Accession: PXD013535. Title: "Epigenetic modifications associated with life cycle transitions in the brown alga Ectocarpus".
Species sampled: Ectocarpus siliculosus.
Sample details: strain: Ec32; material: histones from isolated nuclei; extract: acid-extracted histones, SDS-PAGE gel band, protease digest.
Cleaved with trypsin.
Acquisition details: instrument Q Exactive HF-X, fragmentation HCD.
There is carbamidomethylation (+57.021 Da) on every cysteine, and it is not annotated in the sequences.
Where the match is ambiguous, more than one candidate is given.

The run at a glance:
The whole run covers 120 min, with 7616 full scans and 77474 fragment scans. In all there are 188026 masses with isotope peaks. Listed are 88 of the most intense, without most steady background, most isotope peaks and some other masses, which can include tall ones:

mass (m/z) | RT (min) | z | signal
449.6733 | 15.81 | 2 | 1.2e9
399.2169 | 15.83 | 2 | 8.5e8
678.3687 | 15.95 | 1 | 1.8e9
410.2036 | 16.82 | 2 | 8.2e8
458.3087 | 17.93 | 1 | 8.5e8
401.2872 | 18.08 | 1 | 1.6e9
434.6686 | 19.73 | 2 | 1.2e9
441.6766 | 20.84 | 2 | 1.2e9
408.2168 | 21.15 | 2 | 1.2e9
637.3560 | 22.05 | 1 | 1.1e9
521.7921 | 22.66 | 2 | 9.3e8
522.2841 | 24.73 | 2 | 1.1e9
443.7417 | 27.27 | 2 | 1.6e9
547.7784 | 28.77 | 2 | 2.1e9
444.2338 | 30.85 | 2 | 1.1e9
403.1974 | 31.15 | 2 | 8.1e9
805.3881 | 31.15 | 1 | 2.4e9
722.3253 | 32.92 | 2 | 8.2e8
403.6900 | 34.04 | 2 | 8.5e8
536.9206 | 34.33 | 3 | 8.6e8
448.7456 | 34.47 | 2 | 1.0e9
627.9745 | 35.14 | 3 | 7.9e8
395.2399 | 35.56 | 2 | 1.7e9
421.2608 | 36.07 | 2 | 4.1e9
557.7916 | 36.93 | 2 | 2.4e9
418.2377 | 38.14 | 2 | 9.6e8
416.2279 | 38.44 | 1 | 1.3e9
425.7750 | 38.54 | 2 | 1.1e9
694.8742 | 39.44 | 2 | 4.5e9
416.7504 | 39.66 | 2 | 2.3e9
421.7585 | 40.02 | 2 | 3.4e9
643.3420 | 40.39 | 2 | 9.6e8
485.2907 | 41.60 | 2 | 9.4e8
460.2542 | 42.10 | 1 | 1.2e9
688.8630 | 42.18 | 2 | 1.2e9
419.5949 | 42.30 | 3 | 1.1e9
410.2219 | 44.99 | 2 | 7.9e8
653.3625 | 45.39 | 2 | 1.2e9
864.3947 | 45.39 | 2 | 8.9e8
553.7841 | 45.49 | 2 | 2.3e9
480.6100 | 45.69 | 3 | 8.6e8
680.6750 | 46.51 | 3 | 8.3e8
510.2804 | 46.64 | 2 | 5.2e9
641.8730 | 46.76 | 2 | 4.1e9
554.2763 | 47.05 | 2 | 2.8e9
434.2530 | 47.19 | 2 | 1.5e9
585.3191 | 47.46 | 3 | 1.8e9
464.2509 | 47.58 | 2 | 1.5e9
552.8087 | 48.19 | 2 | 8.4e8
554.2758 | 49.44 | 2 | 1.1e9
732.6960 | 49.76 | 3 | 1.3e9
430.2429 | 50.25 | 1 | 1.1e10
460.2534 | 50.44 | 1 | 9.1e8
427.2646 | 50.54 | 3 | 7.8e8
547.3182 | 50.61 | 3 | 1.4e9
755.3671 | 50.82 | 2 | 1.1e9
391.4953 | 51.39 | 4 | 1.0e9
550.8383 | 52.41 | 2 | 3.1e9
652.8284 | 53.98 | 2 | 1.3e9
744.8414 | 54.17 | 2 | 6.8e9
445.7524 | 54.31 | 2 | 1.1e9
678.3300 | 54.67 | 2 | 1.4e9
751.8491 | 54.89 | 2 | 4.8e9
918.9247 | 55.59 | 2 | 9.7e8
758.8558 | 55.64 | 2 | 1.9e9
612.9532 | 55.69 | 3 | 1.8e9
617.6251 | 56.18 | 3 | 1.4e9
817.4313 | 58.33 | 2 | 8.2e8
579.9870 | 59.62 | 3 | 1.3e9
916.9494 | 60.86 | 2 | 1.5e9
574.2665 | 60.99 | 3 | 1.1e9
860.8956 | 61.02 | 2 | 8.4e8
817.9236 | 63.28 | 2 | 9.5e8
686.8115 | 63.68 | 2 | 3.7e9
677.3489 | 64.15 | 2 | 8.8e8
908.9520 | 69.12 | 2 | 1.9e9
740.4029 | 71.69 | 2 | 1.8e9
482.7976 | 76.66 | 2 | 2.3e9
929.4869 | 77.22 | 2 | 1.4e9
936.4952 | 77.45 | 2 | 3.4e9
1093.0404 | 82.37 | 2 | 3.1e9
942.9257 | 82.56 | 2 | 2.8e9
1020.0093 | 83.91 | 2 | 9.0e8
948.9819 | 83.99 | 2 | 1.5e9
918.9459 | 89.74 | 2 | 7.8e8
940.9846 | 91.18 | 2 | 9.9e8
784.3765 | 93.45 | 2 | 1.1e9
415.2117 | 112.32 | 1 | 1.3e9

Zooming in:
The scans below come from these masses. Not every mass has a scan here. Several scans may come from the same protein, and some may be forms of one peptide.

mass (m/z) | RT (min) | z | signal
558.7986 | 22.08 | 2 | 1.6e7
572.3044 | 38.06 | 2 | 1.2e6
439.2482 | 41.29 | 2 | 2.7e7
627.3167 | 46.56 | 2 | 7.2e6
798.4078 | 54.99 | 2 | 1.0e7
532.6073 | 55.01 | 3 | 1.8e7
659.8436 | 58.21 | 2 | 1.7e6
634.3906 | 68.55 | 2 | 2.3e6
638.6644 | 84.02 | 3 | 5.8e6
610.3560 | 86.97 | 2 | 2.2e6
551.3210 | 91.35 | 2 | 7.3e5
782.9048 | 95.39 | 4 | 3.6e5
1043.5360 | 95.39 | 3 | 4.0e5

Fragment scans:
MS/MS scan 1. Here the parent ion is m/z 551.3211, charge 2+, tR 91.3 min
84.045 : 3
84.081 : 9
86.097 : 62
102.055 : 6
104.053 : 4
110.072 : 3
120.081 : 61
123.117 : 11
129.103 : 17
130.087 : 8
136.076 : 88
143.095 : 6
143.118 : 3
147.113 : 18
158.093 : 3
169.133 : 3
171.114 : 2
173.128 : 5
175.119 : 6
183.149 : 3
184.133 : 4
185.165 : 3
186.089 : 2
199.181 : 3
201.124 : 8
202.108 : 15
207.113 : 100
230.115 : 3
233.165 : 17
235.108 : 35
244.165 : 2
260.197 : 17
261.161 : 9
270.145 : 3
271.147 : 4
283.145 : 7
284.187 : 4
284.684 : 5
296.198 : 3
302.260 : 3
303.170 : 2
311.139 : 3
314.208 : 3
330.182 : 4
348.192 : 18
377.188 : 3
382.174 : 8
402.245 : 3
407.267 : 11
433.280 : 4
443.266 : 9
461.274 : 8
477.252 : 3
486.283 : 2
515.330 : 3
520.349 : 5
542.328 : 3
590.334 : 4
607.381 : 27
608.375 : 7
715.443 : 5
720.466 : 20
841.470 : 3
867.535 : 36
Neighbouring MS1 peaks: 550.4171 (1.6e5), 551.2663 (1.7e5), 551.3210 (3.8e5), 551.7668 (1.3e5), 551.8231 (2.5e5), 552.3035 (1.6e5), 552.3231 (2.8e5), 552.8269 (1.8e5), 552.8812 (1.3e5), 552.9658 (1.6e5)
Likeliest peptide: AYFLSLFLK [99%]
Fragment matches:
m/z 207.113: a2
m/z 136.076: imm Y
m/z 86.097: imm L/I
m/z 120.081: imm F
m/z 867.535: y7
m/z 235.108: b2
m/z 607.381: y5
m/z 720.466: y6
m/z 348.192: int. FLS
m/z 147.113: y1
m/z 260.197: y2
m/z 129.103: y1-H2O
m/z 233.165: int. FL-CO
m/z 407.267: y3
m/z 84.081: imm K-NH3
m/z 261.161: int. FL
m/z 201.124: int. LS
m/z 461.274: int. FLSL
m/z 130.087: y1-NH3
m/z 382.174: b3
m/z 283.145: int. YF-CO
m/z 520.349: y4
m/z 173.128: int. LS-CO
m/z 330.182: int. FLS-H2O
m/z 296.198: int. LSL-H2O
m/z 314.208: int. LSL
m/z 477.252: b4-H2O
m/z 311.139: int. YF

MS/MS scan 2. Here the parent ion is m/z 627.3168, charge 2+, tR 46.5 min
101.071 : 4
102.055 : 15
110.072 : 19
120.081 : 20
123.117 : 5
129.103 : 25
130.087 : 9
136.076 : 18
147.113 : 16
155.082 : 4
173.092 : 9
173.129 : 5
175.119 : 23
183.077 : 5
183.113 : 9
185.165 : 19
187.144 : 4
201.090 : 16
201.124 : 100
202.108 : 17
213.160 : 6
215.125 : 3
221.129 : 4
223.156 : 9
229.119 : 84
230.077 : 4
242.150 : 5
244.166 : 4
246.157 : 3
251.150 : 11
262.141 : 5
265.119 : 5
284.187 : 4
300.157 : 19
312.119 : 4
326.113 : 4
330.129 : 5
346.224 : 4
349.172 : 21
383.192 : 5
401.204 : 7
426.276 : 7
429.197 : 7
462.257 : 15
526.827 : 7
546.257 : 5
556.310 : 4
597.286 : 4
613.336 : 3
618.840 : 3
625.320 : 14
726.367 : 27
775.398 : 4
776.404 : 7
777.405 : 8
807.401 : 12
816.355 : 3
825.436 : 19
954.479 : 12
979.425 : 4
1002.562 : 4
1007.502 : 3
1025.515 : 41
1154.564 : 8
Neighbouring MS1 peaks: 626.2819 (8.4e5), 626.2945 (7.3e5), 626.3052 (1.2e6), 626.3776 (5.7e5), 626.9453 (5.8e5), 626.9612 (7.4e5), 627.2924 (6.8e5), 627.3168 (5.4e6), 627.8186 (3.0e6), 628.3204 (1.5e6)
Likeliest peptide: VEAEVTYLSDK [99%]
Fragment matches:
m/z 201.124: a2
m/z 229.119: b2
m/z 1025.515: y9
m/z 726.367: y6
m/z 129.103: y1-H2O
m/z 349.172: y3
m/z 300.157: b3
m/z 825.436: y7
m/z 136.076: imm Y
m/z 147.113: y1
m/z 462.257: y4
m/z 102.055: imm E
m/z 625.320: y5
m/z 954.479: y8
m/z 130.087: y1-NH3
m/z 1154.564: y10
m/z 401.204: a4
m/z 429.197: b4
m/z 265.119: int. TY
m/z 262.141: y2
m/z 330.129: int. EAE
m/z 312.119: int. EAE-H2O
m/z 1007.502: y9-H2O

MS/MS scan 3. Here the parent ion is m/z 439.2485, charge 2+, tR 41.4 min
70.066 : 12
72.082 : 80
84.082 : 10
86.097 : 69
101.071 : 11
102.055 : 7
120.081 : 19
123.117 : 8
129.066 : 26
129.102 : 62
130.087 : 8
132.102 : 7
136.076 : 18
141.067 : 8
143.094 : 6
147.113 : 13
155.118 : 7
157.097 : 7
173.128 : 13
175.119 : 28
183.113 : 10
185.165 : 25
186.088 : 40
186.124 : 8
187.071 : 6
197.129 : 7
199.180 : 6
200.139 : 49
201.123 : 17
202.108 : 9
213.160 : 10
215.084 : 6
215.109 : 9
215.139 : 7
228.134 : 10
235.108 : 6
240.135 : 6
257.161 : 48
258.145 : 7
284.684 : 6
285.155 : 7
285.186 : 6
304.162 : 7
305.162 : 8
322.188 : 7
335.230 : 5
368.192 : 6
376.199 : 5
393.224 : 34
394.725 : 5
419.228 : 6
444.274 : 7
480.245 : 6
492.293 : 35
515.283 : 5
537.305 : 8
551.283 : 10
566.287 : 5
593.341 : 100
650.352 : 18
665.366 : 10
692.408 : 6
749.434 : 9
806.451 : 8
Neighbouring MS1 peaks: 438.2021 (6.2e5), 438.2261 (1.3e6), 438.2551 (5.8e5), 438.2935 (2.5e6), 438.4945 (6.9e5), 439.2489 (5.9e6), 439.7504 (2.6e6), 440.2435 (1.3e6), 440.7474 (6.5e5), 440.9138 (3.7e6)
Likeliest peptide: AGGVTVAFR [99%]
Fragment matches:
m/z 593.341: y5
m/z 72.082: imm V
m/z 129.102: int. GV-CO
m/z 257.161: a4
m/z 186.088: b3
m/z 492.293: y4
m/z 393.224: y3
m/z 175.119: y1
m/z 129.066: b2
m/z 120.081: imm F
m/z 201.123: int. VT
m/z 173.128: int. VT-CO
m/z 101.071: a2
m/z 183.113: int. VT-H2O
m/z 749.434: y7
m/z 806.451: y8
m/z 305.162: y2-NH3
m/z 157.097: int. GV
m/z 258.145: int. GVT
m/z 285.155: b4
m/z 322.188: y2
m/z 419.228: int. TVAF
m/z 368.192: b5-H2O
m/z 692.408: y6
m/z 240.135: int. GVT-H2O
m/z 376.199: y3-NH3
m/z 394.725: y8-H2O++

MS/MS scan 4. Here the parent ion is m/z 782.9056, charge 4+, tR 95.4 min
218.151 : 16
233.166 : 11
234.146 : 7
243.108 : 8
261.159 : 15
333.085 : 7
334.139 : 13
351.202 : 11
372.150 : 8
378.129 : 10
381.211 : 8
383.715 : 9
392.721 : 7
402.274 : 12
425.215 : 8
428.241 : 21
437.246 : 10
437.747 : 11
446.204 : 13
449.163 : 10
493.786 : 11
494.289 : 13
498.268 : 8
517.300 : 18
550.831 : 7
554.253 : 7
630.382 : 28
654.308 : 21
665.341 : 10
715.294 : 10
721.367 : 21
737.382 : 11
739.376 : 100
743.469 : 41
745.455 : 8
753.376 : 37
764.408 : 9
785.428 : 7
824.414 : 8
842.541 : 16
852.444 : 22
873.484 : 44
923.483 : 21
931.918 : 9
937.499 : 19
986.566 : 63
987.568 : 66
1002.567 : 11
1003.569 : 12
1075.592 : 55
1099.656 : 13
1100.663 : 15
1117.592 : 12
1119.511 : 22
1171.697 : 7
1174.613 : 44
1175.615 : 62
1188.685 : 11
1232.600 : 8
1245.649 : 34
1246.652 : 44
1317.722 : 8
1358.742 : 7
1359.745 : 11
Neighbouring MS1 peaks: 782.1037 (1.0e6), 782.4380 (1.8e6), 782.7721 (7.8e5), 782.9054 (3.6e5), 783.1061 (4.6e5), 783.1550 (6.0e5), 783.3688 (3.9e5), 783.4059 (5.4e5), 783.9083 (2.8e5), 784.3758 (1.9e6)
Likeliest peptide: VPQEEAVVAFDDAVVNQELPTLVYFHAK [90%]
Fragment matches:
m/z 1075.592: y9
m/z 753.376: b7
m/z 852.444: b8
m/z 923.483: b9
m/z 654.308: b6
m/z 218.151: y2
m/z 1188.685: y10
m/z 665.341: y5
m/z 764.408: y6
m/z 1317.722: y11
Further peaks fit a co-eluting peptide: KNPIFTTALIAGDCVILDAIAK (3+, m/z 782.10): y4 402.274, y5 517.300, y6 630.382, y7 743.469, b8 873.484, b9 986.566, y9 1002.567, b10 1099.656, y10 1117.592, y11 1174.613, y12 1245.649, y13 1358.742

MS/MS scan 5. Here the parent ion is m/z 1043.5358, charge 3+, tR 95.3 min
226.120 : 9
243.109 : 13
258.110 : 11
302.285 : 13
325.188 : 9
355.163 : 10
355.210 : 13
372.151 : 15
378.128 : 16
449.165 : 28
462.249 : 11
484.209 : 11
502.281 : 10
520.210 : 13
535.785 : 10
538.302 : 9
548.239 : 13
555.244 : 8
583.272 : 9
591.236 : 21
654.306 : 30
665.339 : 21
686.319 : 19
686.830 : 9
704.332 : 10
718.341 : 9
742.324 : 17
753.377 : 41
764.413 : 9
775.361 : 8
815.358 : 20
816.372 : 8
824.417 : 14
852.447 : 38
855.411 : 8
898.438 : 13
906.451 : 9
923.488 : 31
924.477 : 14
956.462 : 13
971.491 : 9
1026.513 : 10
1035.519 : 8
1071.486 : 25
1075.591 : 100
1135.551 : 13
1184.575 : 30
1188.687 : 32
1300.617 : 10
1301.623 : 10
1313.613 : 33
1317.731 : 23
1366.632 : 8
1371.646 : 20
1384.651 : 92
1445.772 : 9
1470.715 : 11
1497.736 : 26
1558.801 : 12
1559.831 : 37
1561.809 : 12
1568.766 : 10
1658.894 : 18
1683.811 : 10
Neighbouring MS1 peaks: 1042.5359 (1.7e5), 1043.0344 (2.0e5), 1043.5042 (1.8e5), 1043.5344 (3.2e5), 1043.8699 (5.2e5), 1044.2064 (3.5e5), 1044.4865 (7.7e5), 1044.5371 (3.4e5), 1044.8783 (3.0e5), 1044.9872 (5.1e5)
The same neutral mass as scan 4, in a different charge state and at about the same time. Shared peaks include scan 4's b7, b8, b9, y5, y6, y9, y10 and y11.
Likeliest peptide: VPQEEAVVAFDDAVVNQELPTLVYFHAK [90%]; PVQEEAVVAFDDAVVNQELPTLVYFHAK [10%]
Fragment matches (first sequence):
m/z 1075.591: y9
m/z 753.377: b7
m/z 852.447: b8
m/z 1559.831: y13
m/z 1188.687: y10
m/z 923.488: b9
m/z 654.306: b6
m/z 449.165: int. AFDD
m/z 1317.731: y11
m/z 665.339: y5
m/z 1371.646: b13
m/z 1658.894: y14
m/z 378.128: int. FDD
m/z 372.151: int. NQE
m/z 243.109: int. NQ
m/z 355.210: y3
m/z 1470.715: b14
m/z 484.209: int. PQEE
m/z 258.110: int. QE
m/z 502.281: y4
m/z 355.163: int. PQE
m/z 1301.623: b12 isotope
m/z 1300.617: b12
m/z 1683.811: b16
m/z 906.451: b9-NH3
m/z 583.272: b5
m/z 226.120: int. PQ
m/z 1445.772: y12
m/z 325.188: b3
m/z 538.302: y9++
m/z 764.413: y6
m/z 555.244: int. PQEEA

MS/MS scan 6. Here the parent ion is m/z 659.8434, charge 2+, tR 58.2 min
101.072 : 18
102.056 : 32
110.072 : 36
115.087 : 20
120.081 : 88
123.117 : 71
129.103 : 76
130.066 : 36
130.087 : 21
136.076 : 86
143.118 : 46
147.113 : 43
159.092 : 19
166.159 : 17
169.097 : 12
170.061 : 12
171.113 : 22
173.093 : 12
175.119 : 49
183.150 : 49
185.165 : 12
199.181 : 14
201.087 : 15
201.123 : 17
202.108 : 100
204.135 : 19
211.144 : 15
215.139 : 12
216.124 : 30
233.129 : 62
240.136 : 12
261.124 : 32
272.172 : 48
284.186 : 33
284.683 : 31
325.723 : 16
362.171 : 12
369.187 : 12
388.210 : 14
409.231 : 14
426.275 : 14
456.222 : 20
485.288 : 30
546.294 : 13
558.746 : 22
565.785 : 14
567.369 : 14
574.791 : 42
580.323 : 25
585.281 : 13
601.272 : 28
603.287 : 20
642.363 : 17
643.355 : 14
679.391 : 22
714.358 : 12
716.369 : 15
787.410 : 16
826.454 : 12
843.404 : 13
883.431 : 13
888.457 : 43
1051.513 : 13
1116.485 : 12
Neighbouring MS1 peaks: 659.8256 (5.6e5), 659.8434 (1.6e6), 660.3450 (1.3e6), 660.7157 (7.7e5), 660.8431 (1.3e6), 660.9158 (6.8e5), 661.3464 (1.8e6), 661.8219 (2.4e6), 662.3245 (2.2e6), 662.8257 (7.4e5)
Likeliest peptide: GLPYTALFHDGK [99%]
Fragment matches:
m/z 120.081: imm F
m/z 136.076: imm Y
m/z 129.103: y1-H2O
m/z 143.118: a2
m/z 147.113: y1
m/z 888.457: y8
m/z 574.791: y10++
m/z 110.072: imm H
m/z 171.113: b2
m/z 130.087: y1-NH3
m/z 603.287: y5
m/z 456.222: y4
m/z 204.135: y2
m/z 787.410: y7
m/z 716.369: y6
m/z 565.785: y10-H2O++
m/z 1051.513: y9
m/z 546.294: int. PYTAL
m/z 585.281: y5-H2O
m/z 362.171: int. PYT

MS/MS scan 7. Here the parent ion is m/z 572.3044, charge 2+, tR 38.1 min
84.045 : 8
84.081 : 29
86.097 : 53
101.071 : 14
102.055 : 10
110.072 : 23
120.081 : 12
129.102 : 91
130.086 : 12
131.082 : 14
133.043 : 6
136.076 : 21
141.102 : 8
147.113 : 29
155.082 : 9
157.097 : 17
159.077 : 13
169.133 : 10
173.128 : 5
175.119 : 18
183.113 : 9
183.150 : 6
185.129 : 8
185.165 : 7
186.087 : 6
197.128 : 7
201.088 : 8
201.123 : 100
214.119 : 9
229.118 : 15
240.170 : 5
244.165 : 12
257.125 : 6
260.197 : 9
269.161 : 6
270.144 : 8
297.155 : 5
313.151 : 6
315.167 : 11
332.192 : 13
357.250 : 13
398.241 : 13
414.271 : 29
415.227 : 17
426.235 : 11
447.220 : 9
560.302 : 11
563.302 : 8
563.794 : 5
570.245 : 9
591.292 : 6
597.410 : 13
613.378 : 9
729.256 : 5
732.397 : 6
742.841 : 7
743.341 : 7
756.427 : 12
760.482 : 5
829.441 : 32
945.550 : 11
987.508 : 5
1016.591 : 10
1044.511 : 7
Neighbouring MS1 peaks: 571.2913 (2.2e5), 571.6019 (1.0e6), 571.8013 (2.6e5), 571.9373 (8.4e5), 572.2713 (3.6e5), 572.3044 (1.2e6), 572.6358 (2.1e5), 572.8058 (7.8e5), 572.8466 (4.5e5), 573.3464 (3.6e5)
Likeliest peptide: GVGTPGSGVGDLK [99%]
Fragment matches:
m/z 129.102: a2
m/z 86.097: imm L/I
m/z 829.441: y9
m/z 147.113: y1
m/z 84.081: imm K-NH3
m/z 157.097: b2
m/z 415.227: y9++
m/z 130.086: y1-NH3
m/z 315.167: b4
m/z 260.197: y2
m/z 214.119: b3
m/z 563.302: p-H2O++
m/z 313.151: int. GTPG
m/z 987.508: y11
m/z 297.155: b4-H2O
m/z 563.794: p-NH3++
Further peaks fit a co-eluting peptide: DLSSEHGACPVIDGQK (3+, m/z 571.60): b2 229.118, y3 332.192, y4 447.220, y5 560.302, y7 756.427, y10 1044.511

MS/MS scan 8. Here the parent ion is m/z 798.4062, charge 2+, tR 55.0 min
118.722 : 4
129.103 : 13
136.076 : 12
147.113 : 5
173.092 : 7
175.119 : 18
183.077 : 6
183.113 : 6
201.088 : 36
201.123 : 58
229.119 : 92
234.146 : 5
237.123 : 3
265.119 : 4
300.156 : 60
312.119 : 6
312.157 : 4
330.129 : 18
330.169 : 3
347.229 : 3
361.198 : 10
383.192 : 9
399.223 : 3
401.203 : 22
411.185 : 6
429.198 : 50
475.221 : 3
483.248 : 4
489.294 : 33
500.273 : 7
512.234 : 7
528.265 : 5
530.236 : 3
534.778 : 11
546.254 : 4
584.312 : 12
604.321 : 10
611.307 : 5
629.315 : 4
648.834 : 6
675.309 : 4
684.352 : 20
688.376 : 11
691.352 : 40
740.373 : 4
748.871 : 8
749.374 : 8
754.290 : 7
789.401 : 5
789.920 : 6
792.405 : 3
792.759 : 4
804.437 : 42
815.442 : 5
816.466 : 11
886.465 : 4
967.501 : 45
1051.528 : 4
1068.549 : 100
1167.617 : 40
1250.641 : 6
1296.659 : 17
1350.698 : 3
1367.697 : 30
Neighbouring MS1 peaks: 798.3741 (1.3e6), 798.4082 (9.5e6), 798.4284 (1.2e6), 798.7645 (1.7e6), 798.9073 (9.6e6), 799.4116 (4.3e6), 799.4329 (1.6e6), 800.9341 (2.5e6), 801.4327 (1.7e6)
Compared with scan 2, this peptide measures about 342.18 Da heavier. Recurring here: scan 2's b2, b3 and b4. Shifted by that mass: scan 2's y1 to 489.294 (y3 here), y2 to 604.321 (y4 here), y3 to 691.352 (y5 here), y4 to 804.437 (y6 here), y5 to 967.501 (y7 here).
Likeliest peptide: VEAEVTYLSDKWR [99%]
Fragment matches:
m/z 1068.549: y8
m/z 229.119: b2
m/z 300.156: b3
m/z 201.123: a2
m/z 429.198: b4
m/z 967.501: y7
m/z 804.437: y6
m/z 1167.617: y9
m/z 691.352: y5
m/z 201.088: int. EA
m/z 489.294: y3
m/z 1367.697: y11
m/z 401.203: a4
m/z 684.352: y11++
m/z 330.129: int. EAE
m/z 175.119: y1
m/z 1296.659: y10
m/z 136.076: imm Y
m/z 584.312: y9++
m/z 534.778: y8++
m/z 361.198: y2
m/z 604.321: y4
m/z 749.374: y12++ isotope
m/z 748.871: y12++
m/z 173.092: int. EA-CO
m/z 500.273: a5
m/z 312.119: int. EAE-H2O
m/z 411.185: b4-H2O
m/z 648.834: y10++
m/z 183.077: int. EA-H2O
m/z 528.265: b5
m/z 611.307: b6-H2O
m/z 789.401: p-H2O++
m/z 312.157: int. EVT-H2O
m/z 1051.528: y8-NH3
m/z 265.119: int. TY
m/z 629.315: b6
m/z 330.169: int. EVT
m/z 237.123: int. TY-CO

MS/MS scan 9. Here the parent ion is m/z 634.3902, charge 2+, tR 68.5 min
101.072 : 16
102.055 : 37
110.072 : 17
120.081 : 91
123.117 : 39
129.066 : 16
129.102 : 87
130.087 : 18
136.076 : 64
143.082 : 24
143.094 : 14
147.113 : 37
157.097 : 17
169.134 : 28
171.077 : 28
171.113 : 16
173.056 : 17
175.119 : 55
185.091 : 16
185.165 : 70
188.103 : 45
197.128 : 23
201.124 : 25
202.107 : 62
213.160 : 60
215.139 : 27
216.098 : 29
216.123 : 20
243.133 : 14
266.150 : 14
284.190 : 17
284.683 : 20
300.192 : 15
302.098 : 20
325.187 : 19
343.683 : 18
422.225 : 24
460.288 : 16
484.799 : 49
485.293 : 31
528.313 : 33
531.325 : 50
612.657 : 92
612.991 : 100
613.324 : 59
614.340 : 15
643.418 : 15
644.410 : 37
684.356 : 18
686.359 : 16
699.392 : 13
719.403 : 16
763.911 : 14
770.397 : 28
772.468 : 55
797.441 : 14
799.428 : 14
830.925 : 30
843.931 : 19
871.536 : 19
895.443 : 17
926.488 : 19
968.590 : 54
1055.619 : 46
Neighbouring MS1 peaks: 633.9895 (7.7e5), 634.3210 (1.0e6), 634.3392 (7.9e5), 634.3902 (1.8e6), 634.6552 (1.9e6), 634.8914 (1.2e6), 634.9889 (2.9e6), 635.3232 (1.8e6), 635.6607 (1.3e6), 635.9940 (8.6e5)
Likeliest peptide: VLSPVQLAAITR [99%]
Fragment matches:
m/z 185.165: a2
m/z 213.160: b2
m/z 175.119: y1
m/z 772.468: y7
m/z 968.590: y9
m/z 531.325: y5
m/z 484.799: y9++
m/z 1055.619: y10
m/z 644.410: y6
m/z 528.313: y10++
m/z 325.187: int. PVQ
m/z 871.536: y8
m/z 460.288: y4
m/z 101.072: imm Q
m/z 300.192: b3

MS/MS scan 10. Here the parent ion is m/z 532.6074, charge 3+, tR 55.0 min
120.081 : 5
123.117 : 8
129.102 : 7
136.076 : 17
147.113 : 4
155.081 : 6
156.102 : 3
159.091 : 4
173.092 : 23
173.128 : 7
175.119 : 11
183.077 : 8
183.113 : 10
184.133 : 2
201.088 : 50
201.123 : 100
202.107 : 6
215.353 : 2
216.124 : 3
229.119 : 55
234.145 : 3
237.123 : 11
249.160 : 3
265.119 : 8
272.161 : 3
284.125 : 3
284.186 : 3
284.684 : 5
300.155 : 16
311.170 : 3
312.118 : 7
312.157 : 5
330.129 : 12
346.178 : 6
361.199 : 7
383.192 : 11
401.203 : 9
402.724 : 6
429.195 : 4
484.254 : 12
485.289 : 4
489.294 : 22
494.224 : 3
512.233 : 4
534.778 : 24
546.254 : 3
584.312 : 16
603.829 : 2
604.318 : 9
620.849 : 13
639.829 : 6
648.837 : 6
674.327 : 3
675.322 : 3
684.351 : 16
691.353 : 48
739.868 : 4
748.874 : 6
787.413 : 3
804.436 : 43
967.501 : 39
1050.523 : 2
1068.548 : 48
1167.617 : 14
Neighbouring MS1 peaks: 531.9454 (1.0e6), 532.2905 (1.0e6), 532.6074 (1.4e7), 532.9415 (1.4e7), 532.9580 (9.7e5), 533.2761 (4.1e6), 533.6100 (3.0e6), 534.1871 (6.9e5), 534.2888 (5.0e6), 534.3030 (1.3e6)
Same neutral mass as scan 8, in a different charge state and at about the same time. Recurring here: that scan's y7, y8, y8++, y9, y9++, y10++, y11++ and y12++.
Likeliest peptide: VEAEVTYLSDKWR [99%]
Fragment matches:
m/z 201.123: a2
m/z 229.119: b2
m/z 201.088: int. EA
m/z 691.353: y5
m/z 1068.548: y8
m/z 804.436: y6
m/z 967.501: y7
m/z 534.778: y8++
m/z 173.092: int. EA-CO
m/z 489.294: y3
m/z 136.076: imm Y
m/z 300.155: b3
m/z 684.351: y11++
m/z 584.312: y9++
m/z 1167.617: y9
m/z 330.129: int. EAE
m/z 484.254: y7++
m/z 237.123: int. TY-CO
m/z 175.119: y1
m/z 604.318: y4
m/z 401.203: a4
m/z 183.077: int. EA-H2O
m/z 265.119: int. TY
m/z 361.199: y2
m/z 312.118: int. EAE-H2O
m/z 346.178: y5++
m/z 639.829: y10-H2O++
m/z 748.874: y12++
m/z 648.837: y10++
m/z 402.724: y6++
m/z 159.091: imm W
m/z 739.868: y12-H2O++
m/z 429.195: b4
m/z 674.327: y5-NH3
m/z 787.413: y6-NH3
m/z 272.161: a3

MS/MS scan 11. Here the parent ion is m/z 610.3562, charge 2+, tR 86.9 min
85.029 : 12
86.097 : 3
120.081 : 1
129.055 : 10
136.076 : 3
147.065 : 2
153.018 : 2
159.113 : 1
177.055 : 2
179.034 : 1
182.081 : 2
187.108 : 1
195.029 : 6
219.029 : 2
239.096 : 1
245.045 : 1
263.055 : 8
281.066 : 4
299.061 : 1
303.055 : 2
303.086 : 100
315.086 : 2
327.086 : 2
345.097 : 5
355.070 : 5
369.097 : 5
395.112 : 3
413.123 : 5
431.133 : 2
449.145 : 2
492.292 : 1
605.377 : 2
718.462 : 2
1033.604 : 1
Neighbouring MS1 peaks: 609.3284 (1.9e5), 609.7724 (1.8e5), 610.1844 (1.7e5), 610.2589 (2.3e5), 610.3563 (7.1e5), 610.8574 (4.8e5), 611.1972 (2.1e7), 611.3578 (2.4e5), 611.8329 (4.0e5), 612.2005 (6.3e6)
Likeliest peptide: VSSDILLAVFR [90%]
Fragment matches:
m/z 86.097: imm L/I
m/z 718.462: y6
m/z 605.377: y5
m/z 492.292: y4
m/z 187.108: b2
m/z 1033.604: y9
m/z 120.081: imm F
m/z 159.113: a2

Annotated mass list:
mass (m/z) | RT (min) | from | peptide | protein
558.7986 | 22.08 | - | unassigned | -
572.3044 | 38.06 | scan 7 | GVGTPGSGVGDLK | Histone deacetylase interacting domain-containing protein (D7G0X2)
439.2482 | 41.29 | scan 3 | AGGVTVAFR | Uncharacterized protein (D8LNG7)
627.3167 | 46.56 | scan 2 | VEAEVTYLSDK | Uncharacterized protein (D8LNG7)
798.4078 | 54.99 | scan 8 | VEAEVTYLSDKWR | Uncharacterized protein (D8LNG7)
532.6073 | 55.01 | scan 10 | VEAEVTYLSDKWR | Uncharacterized protein (D8LNG7)
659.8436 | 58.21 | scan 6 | GLPYTALFHDGK | Thioredoxin-like protein (D7FVS1)
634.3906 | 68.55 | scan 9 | VLSPVQLAAITR | Histone deacetylase interacting domain-containing protein (D7G0X2)
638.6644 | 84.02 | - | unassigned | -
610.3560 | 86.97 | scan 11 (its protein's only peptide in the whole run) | VSSDILLAVFR | Uncharacterized protein (D8LTP8) (rests on one peptide)
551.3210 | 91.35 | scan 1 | AYFLSLFLK | GPA1
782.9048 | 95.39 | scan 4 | VPQEEAVVAFDDAVVNQELPTLVYFHAK | Thioredoxin-like protein (D7FVS1)
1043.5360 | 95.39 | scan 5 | VPQEEAVVAFDDAVVNQELPTLVYFHAK | Thioredoxin-like protein (D7FVS1)

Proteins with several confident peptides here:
- Scans 2, 3, 8 and 10: 3 peptides of Uncharacterized protein (Esi_0044_0133, D8LNG7). These scans cover residues 21-33 and 37-45 of its 51 residues.
- Scans 4, 5 and 6: 2 peptides of Thioredoxin-like protein (Esi_0298_0021, D7FVS1). These scans cover residues 52-79 and 123-134 of its 159 residues.
- Scans 7 and 9: 2 peptides of Histone deacetylase interacting domain-containing protein (Esi_0042_0060, D7G0X2). These scans cover residues 446-457 and 785-797 of its 1345 residues.